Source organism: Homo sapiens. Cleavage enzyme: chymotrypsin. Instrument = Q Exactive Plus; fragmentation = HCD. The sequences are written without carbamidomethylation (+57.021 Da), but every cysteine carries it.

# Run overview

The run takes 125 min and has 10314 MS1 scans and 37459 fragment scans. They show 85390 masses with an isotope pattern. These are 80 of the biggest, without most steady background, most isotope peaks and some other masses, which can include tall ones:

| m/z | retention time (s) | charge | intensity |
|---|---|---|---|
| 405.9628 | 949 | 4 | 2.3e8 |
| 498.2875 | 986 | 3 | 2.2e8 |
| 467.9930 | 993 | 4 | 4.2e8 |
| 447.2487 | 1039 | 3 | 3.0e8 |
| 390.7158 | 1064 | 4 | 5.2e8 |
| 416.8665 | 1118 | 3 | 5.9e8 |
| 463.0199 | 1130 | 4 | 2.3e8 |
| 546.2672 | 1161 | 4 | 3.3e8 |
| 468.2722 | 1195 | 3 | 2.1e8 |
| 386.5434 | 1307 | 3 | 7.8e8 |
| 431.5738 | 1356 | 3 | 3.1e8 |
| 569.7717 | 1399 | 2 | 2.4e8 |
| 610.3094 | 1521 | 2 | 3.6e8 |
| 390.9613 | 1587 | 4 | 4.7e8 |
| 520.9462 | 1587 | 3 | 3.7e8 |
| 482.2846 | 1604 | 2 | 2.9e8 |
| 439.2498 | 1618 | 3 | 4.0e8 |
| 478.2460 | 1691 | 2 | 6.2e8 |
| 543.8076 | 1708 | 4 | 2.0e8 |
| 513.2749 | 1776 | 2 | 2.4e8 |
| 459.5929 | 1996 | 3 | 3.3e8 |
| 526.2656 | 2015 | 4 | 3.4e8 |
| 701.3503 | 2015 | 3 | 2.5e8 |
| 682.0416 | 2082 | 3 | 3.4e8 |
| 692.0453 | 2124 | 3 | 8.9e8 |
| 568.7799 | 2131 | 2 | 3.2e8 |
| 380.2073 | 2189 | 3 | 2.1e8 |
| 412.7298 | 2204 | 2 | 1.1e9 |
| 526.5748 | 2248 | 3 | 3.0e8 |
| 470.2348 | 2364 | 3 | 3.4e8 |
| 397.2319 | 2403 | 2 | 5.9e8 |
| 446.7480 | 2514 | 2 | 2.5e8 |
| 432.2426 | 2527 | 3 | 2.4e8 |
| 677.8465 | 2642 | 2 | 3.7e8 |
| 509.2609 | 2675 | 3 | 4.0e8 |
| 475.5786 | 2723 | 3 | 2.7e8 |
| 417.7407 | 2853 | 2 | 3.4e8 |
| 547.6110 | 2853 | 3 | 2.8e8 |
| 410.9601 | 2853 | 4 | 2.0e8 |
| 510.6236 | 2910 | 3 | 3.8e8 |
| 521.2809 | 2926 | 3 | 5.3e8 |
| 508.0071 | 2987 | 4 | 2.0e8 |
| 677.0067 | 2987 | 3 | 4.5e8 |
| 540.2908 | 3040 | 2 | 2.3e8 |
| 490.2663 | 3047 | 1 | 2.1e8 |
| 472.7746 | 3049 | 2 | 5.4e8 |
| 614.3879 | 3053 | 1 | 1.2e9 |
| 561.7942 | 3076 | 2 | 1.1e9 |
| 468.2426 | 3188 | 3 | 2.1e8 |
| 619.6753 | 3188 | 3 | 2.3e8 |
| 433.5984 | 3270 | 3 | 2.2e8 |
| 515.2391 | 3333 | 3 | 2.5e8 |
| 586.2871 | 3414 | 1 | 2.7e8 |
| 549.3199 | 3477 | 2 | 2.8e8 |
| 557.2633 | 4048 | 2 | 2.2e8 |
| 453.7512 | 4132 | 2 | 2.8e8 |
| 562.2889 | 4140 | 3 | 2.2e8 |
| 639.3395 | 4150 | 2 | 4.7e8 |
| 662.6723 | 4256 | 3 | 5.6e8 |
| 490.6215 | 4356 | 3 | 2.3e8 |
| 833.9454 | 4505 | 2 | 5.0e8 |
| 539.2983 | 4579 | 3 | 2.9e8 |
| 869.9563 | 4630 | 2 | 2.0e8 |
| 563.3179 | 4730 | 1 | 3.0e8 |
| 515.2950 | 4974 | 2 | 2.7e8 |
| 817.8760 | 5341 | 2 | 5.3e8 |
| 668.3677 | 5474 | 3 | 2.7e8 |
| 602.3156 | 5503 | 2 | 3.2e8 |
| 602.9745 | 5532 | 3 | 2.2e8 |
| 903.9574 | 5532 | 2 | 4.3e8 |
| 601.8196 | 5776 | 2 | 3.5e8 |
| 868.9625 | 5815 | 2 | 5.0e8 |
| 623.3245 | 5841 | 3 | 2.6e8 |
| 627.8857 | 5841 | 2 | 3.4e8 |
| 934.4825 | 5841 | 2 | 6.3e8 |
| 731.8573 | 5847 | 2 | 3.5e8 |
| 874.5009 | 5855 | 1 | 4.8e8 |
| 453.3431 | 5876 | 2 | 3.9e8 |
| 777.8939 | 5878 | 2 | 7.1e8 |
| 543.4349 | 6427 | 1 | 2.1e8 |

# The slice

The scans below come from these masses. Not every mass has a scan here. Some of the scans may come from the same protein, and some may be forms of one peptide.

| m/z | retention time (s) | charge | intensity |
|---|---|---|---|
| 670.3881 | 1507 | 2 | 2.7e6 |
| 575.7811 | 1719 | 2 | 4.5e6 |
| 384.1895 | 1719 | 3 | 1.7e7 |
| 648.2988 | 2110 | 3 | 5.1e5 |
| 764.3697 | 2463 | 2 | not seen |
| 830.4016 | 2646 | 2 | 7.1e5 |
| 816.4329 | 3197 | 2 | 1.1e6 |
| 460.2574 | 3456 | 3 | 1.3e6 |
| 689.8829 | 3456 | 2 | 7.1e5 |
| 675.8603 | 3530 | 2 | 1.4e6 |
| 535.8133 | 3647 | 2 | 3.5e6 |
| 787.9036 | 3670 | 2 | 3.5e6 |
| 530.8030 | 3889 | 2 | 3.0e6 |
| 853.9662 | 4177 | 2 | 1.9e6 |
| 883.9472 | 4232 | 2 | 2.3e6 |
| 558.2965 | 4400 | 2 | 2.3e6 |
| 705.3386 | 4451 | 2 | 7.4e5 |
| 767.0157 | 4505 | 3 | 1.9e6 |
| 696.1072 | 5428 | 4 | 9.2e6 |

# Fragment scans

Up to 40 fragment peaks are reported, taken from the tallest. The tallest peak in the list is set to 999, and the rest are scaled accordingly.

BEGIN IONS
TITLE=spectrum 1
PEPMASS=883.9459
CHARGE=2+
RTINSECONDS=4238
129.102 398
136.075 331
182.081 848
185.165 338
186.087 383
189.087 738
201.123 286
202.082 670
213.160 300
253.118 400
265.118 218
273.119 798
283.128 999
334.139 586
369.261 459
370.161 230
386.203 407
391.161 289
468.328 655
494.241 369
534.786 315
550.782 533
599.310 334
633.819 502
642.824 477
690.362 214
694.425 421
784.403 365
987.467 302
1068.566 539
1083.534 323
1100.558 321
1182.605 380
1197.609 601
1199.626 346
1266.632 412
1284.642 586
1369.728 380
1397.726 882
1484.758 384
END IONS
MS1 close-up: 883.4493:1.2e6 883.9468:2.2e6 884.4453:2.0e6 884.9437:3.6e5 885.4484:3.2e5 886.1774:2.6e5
Peptide: VIRVPESTGEESLSTY - almost certain, 99%
Protein: DCC-interacting protein 13-beta (APPL2, Q8NEU8)
Matched peaks: 136.075: immonium Y; 182.081: y1; 185.165: a2; 189.087: int. ST; 201.123: int. SL; 213.160: b2; 265.118: y2-H2O; 283.128: y2; 369.261: b3; 370.161: y3; 468.328: b4; 534.786: b10++; 599.310: b11++; 633.819: b12-H2O++; 642.824: b12++; 690.362: b13-H2O++; 694.425: b6; 784.403: b15-H2O++; 1068.566: b10; 1197.609: b11; 1266.632: b12-H2O; 1284.642: b12; 1369.728: a13; 1397.726: b13; 1484.758: b14

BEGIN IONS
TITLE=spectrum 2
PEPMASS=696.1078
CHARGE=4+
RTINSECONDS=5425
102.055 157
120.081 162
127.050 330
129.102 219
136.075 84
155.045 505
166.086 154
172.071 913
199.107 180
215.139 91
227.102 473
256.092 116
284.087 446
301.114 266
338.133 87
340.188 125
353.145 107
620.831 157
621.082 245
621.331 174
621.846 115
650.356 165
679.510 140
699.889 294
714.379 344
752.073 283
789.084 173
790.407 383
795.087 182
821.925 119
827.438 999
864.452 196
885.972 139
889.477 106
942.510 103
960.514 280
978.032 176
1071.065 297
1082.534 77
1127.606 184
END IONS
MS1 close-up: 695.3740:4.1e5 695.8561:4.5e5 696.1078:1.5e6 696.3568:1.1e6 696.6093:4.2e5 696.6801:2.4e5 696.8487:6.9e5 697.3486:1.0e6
Peptide: unidentified

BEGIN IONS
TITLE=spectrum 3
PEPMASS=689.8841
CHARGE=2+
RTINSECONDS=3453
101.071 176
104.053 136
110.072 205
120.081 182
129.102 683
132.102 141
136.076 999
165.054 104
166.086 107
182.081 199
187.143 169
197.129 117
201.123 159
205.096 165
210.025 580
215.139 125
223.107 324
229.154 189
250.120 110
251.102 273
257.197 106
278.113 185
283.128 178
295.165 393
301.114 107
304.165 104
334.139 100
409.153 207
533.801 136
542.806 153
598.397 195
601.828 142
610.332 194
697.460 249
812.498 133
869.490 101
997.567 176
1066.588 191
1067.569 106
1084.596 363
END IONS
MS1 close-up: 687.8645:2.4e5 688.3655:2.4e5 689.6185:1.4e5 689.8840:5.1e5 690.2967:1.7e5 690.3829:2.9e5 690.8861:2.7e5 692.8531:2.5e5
Peptide: KKEIVVDGQSYL - almost certain, 99%
Protein: Arf-GAP with GTPase, ANK repeat and PH domain-containing protein 3 (AGAP3, Q96P47) (or a close relative)
Matched peaks: 101.071: immonium Q; 132.102: y1; 136.076: immonium Y; 257.197: b2; 295.165: y2; 301.114: int. DGQ; 533.801: b10-H2O++; 542.806: b10++; 598.397: b5; 697.460: b6; 997.567: b9; 1066.588: b10-H2O; 1067.569: b10-NH3; 1084.596: b10

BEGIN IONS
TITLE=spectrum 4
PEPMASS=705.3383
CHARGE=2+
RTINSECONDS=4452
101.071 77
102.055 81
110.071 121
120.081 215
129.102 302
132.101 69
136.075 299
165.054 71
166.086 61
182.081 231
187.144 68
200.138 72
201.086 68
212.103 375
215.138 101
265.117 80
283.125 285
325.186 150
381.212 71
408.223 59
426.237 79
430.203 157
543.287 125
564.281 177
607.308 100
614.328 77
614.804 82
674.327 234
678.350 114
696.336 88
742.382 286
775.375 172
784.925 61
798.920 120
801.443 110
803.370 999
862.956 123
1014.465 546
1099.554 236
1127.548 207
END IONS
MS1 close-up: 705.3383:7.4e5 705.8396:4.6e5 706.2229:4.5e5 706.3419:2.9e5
Peptide: RASDIMEPNLTY - almost certain, 99%
Protein: H(+)/Cl(-) exchange transporter 6 (CLCN6, P51797)
Matched peaks: 102.055: immonium E; 136.075: immonium Y; 182.081: y1; 187.144: int. LT-CO; 212.103: int. PN; 215.138: int. LT; 265.117: y2-H2O; 283.125: y2; 325.186: int. PNL; 430.203: b4; 543.287: b5; 564.281: b10++; 607.308: y5; 614.804: b11++; 674.327: b6; 696.336: precursor-H2O++; 775.375: a7; 803.370: b7; 1014.465: b9; 1099.554: a10; 1127.548: b10

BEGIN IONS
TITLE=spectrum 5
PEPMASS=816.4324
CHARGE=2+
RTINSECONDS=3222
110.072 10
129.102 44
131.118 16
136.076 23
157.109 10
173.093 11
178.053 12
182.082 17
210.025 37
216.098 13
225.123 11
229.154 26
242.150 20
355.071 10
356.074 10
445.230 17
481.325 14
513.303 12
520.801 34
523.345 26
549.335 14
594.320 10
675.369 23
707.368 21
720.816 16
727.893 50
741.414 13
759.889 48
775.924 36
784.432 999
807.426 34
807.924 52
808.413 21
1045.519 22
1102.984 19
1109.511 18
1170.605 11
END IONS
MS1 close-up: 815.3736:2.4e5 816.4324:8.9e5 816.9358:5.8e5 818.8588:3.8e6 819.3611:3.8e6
Peptide: RLPRPPPPEM[Oxidation]PESL - highly likely, 90%
Protein: Solute carrier family 25 member 3 (SLC25A3, Q00325)
Matched peaks: 445.230: y4; 520.801: b9++; 523.345: b4; 594.320: b10++; 707.368: b12++; 784.432: precursor-CH4SO++; 807.426: precursor-H2O++; 807.924: precursor-NH3++; 1045.519: y10-CH4SO; 1109.511: y10; 1170.605: b10-NH3

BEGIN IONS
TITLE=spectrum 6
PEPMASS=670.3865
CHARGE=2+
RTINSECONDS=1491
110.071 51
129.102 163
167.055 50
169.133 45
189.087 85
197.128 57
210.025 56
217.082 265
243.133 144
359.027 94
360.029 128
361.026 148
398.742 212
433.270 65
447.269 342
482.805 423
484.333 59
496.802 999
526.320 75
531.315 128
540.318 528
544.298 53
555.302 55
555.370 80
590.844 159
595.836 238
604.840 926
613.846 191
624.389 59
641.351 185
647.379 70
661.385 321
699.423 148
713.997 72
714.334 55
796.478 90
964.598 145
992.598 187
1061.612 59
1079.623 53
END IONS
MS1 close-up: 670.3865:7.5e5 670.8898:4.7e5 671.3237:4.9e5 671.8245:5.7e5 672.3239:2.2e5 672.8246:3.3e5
Peptide: unidentified

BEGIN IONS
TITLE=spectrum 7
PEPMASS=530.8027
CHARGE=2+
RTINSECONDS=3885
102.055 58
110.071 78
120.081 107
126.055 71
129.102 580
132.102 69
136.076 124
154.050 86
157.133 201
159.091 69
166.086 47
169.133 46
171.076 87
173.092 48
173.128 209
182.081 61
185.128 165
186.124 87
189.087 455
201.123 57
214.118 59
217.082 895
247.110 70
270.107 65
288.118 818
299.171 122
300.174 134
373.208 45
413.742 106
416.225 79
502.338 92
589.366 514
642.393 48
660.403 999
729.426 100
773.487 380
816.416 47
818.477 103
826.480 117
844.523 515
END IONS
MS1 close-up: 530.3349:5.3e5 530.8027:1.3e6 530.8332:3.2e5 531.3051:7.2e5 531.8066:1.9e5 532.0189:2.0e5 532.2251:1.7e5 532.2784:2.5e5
Peptide: SEALASTRIL - almost certain, 99%
Protein: Golgi-associated plant pathogenesis-related protein 1 (GLIPR2, Q9H4G4)
Matched peaks: 102.055: immonium E; 132.102: y1; 157.133: int. AL-CO; 185.128: int. AL; 189.087: a2; 217.082: b2; 270.107: b3-H2O; 288.118: b3; 373.208: int. LAST; 416.225: int. ASTR; 502.338: y4; 589.366: y5; 642.393: y6-H2O; 660.403: y6; 773.487: y7; 816.416: b8; 844.523: y8

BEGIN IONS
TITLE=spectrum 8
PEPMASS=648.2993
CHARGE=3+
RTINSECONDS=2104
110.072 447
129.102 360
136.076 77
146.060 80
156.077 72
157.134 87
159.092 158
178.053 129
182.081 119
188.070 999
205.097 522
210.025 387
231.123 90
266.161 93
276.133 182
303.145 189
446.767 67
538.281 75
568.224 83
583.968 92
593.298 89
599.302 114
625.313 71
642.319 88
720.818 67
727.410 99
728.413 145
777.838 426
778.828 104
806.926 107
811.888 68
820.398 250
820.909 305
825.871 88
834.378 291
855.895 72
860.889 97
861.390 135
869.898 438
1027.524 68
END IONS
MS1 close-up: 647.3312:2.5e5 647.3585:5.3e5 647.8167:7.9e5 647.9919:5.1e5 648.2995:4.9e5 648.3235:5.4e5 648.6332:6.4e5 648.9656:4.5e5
Peptide: KHSPESSRGQCGENLAW - highly likely, 90%
Protein: Golgi-associated plant pathogenesis-related protein 1 (GLIPR2, Q9H4G4)
Matched peaks: 110.072: immonium H; 159.092: immonium W; 205.097: y1; 266.161: b2; 276.133: y2; 720.818: b13++; 777.838: b14++; 825.871: b15-NH3++; 834.378: b15++; 860.889: b16-H2O++; 861.390: b16-NH3++; 869.898: b16++

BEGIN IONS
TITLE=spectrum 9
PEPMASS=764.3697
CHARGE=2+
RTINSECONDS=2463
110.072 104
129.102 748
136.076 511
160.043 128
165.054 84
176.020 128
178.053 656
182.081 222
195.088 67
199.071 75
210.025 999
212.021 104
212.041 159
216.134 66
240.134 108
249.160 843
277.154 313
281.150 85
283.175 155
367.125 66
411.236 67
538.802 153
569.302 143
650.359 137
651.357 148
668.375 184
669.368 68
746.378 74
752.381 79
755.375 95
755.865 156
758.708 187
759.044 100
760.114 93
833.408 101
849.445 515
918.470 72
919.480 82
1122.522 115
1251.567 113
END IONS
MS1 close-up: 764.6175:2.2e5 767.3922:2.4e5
Peptide: YIEGSEPGKQGTVY - highly likely, 90%
Protein: Mitochondrial import inner membrane translocase subunit Tim21 (TIMM21, Q9BVV7)
Matched peaks: 136.076: immonium Y; 182.081: y1; 249.160: a2; 277.154: b2; 281.150: y2; 283.175: int. PGK; 411.236: int. PGKQ; 569.302: int. PGKQGT; 752.381: y7; 755.375: precursor-H2O++; 755.865: precursor-NH3++; 849.445: y8; 1251.567: y12

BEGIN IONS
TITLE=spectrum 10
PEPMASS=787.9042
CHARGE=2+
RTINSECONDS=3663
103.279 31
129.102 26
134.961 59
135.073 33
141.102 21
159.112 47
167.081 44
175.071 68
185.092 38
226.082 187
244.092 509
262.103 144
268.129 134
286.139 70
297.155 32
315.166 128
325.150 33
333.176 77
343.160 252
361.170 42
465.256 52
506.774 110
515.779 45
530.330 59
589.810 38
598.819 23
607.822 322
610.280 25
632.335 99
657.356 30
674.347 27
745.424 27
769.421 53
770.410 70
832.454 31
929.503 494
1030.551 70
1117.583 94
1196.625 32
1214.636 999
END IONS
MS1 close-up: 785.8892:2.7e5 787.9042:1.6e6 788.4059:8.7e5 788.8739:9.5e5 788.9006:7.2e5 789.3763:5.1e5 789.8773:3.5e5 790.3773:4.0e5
Peptide: SSSVPSTPSISQREL - almost certain, 99%
Protein: Arf-GAP with GTPase, ANK repeat and PH domain-containing protein 3 (AGAP3, Q96P47)
Matched peaks: 167.081: int. PS-H2O; 175.071: b2; 185.092: int. PS; 244.092: b3-H2O; 262.103: b3; 268.129: int. PST-H2O; 286.139: int. PST; 333.176: a4; 343.160: b4-H2O; 361.170: b4; 465.256: y8++; 506.774: y9-H2O++; 515.779: y9++; 598.819: y11-H2O++; 607.822: y11++; 632.335: y5; 657.356: y12++; 745.424: y6; 832.454: y7; 929.503: y8; 1030.551: y9; 1117.583: y10; 1196.625: y11-H2O; 1214.636: y11

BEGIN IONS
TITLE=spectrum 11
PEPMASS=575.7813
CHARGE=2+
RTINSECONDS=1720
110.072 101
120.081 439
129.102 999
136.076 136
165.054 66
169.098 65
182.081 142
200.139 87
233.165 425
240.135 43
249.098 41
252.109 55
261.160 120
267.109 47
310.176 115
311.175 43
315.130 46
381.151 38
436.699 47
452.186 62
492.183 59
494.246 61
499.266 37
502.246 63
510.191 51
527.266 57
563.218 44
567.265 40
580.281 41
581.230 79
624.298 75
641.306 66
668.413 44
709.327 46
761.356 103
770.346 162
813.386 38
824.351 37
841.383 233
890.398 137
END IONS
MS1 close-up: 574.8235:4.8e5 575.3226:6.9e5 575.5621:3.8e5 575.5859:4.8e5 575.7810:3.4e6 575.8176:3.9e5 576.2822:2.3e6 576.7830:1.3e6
Peptide: FLEHNEAKY - almost certain, 99%
Protein: Transmembrane anterior posterior transformation protein 1 homolog (TAPT1, Q6NXT6)
Matched peaks: 110.072: immonium H; 120.081: immonium F; 136.076: immonium Y; 182.081: y1; 200.139: int. AK; 233.165: a2; 249.098: int. EH-H2O; 252.109: int. HN; 261.160: b2; 267.109: int. EH; 310.176: y2; 315.130: int. NEA; 381.151: int. EHN; 436.699: y7-H2O++; 452.186: int. HNEA; 499.266: a4; 502.246: y8++; 510.191: int. EHNE; 527.266: b4; 567.265: precursor-NH3++; 624.298: y5; 641.306: b5; 761.356: y6; 770.346: b6; 813.386: a7; 824.351: b7-NH3; 841.383: b7; 890.398: y7

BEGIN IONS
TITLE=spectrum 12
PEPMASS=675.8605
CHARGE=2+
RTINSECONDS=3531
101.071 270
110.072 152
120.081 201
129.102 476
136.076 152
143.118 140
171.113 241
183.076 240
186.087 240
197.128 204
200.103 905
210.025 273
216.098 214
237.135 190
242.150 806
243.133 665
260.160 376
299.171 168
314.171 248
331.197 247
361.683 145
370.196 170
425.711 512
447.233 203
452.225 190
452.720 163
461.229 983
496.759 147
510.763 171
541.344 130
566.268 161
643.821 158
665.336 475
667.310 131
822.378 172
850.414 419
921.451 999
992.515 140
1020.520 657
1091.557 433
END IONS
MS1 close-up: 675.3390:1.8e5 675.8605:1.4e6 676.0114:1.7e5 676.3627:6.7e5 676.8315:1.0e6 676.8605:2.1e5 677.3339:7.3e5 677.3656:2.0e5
Peptide: VHSAGGGVGQAVAQL - almost certain, 99%
Protein: Synaptic vesicle membrane protein VAT-1 homolog-like (VAT1L, Q9HCJ6)
Matched peaks: 101.071: immonium Q; 110.072: immonium H; 143.118: int. AV-CO; 171.113: int. AV; 186.087: int. GQ; 200.103: int. QA; 216.098: int. SAG; 237.135: b2; 242.150: y2-H2O; 243.133: y2-NH3; 260.160: y2; 299.171: int. QAV; 314.171: y3-NH3; 331.197: y3; 361.683: b9++; 425.711: b10++; 452.225: b5; 452.720: b11-NH3++; 461.229: b11++; 510.763: b12++; 566.268: b7; 665.336: b8; 850.414: b10; 921.451: b11; 1020.520: b12; 1091.557: b13

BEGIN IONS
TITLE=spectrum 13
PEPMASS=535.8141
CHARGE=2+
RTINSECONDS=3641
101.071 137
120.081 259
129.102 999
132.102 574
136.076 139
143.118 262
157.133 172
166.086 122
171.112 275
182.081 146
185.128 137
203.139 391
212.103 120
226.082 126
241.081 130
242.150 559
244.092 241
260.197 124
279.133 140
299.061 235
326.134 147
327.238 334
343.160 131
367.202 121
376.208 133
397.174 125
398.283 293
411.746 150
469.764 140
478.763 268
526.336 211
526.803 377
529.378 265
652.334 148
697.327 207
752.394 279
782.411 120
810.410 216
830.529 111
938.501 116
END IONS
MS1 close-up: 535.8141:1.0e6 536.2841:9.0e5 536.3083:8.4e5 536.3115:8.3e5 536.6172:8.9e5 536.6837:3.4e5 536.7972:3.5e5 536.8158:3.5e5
Peptide: QDVAQKVVAL - almost certain, 99%
Protein: Arf-GAP with GTPase, ANK repeat and PH domain-containing protein 3 (AGAP3, Q96P47)
Matched peaks: 101.071: a1; 132.102: y1; 185.128: y2-H2O; 203.139: y2; 226.082: b2-H2O; 244.092: b2; 326.134: b3-NH3; 327.238: int. KVV; 343.160: b3; 376.208: b7-H2O++; 397.174: b4-NH3; 526.803: precursor-H2O++; 652.334: b6-H2O; 752.394: b7-NH3

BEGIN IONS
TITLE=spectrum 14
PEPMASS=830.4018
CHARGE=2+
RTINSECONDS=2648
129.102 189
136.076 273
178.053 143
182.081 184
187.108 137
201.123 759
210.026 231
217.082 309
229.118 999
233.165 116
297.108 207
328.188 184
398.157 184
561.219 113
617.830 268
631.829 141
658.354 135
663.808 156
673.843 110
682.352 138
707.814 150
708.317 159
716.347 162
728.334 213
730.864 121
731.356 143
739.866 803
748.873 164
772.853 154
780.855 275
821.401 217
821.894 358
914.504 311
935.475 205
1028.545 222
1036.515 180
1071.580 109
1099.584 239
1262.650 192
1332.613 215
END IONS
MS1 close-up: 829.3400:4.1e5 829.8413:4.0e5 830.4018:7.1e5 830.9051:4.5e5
Peptide: DLVSSRQKNAYTDY - almost certain, 99%
Protein: Transmembrane anterior posterior transformation protein 1 homolog (TAPT1, Q6NXT6)
Matched peaks: 136.076: immonium Y; 182.081: y1; 187.108: int. VS; 201.123: a2; 217.082: int. TD; 229.118: b2; 297.108: y2; 328.188: b3; 398.157: y3; 561.219: y4; 631.829: b11++; 658.354: b6; 673.843: b12-NH3++; 682.352: b12++; 716.347: y12++; 730.864: b13-H2O++; 731.356: b13-NH3++; 739.866: b13++; 821.401: precursor-H2O++; 821.894: precursor-NH3++; 914.504: b8; 1028.545: b9; 1099.584: b10; 1262.650: b11; 1332.613: y11

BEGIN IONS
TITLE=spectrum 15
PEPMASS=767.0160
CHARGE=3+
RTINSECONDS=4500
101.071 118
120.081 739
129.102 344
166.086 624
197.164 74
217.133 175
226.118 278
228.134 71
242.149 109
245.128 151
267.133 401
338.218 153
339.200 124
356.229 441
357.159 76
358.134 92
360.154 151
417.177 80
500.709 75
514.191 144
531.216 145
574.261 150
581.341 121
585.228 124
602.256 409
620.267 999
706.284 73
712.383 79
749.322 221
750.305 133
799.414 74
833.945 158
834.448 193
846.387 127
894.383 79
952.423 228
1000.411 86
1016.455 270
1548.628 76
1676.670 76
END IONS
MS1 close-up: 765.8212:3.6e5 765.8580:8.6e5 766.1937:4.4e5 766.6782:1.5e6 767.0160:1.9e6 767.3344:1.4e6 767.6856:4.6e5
Peptide: KNIPQMSFDDTEREPDQTF picked at isotope +1 - highly likely, 90%
Protein: PITH domain-containing protein 1 (PITHD1, Q9GZP4)
Matched peaks: 101.071: immonium Q; 120.081: immonium F; 166.086: y1; 226.118: b2-NH3; 228.134: int. NI; 267.133: y2; 338.218: b3-H2O; 339.200: b3-NH3; 356.229: b3; 357.159: int. PQM; 581.341: b5; 706.284: int. PQMSFD; 712.383: b6; 799.414: b7; 846.387: b14++; 952.423: b16++; 1016.455: b17++

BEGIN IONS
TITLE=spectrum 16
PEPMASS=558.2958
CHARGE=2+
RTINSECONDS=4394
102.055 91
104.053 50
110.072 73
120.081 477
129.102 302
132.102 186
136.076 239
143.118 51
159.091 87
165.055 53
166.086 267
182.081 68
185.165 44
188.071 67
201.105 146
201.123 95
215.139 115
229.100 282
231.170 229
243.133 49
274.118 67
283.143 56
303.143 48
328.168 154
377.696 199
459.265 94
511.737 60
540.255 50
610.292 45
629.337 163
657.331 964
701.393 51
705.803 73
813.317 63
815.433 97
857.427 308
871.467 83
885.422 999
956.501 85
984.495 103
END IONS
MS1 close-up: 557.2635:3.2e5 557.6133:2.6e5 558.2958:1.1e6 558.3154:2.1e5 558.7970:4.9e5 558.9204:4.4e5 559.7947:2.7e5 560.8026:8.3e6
Peptide: RNASEVPMVL - highly likely, 85%; or other - less likely, 15%
Protein: Arf-GAP with GTPase, ANK repeat and PH domain-containing protein 3 (AGAP3, Q96P47)
Matched peaks: 102.055: immonium E; 104.053: immonium M; 132.102: y1; 201.105: int. PM-CO; 229.100: int. PM; 231.170: y2; 328.168: int. VPM; 377.696: b7++; 459.265: y4; 540.255: b5-H2O; 629.337: a6; 657.331: b6; 857.427: a8; 885.422: b8; 956.501: a9; 984.495: b9

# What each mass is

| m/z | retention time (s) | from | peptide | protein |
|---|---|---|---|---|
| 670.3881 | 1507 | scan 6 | not assigned | - |
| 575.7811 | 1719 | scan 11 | FLEHNEAKY | TAPT1 |
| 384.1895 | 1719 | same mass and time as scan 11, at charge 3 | FLEHNEAKY | TAPT1 |
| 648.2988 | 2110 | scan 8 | KHSPESSRGQCGENLAW | GLIPR2 |
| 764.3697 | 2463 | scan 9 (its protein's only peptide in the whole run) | YIEGSEPGKQGTVY | TIMM21 (rests on one peptide) |
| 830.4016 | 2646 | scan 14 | DLVSSRQKNAYTDY | TAPT1 |
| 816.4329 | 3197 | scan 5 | RLPRPPPPEM[Oxidation]PESL | SLC25A3 |
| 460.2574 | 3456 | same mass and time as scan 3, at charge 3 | KKEIVVDGQSYL | AGAP3 (or a close relative) |
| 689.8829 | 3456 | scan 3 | KKEIVVDGQSYL | AGAP3 (or a close relative) |
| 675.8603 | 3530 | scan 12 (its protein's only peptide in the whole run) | VHSAGGGVGQAVAQL | VAT1L (rests on one peptide) |
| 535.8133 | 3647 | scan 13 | QDVAQKVVAL | AGAP3 |
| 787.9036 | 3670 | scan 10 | SSSVPSTPSISQREL | AGAP3 |
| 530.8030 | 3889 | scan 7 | SEALASTRIL | GLIPR2 |
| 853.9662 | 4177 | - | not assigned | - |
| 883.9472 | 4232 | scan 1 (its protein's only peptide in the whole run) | VIRVPESTGEESLSTY | APPL2 (rests on one peptide) |
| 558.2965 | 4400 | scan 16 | RNASEVPMVL | AGAP3 |
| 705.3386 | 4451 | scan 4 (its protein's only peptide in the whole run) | RASDIMEPNLTY | CLCN6 (rests on one peptide) |
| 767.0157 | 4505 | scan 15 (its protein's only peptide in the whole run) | KNIPQMSFDDTEREPDQTF picked at isotope +1 | PITHD1 (rests on one peptide) |
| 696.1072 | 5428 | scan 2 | not assigned | - |

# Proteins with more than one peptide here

- Scans 3, 10, 13 and 16: 4 peptides of Arf-GAP with GTPase, ANK repeat and PH domain-containing protein 3 (AGAP3, Q96P47). These scans cover residues 128-139, 186-195, 243-252 and 300-314 of its 875 residues. 1 of the peptides could also come from a close relative.
- Scans 7 and 8: 2 peptides of Golgi-associated plant pathogenesis-related protein 1 (GLIPR2, Q9H4G4). These scans cover residues 43-69 of its 154 residues.
- Scans 11 and 14: 2 peptides of Transmembrane anterior posterior transformation protein 1 homolog (TAPT1, Q6NXT6). These scans cover residues 83-91 and 381-394 of its 567 residues.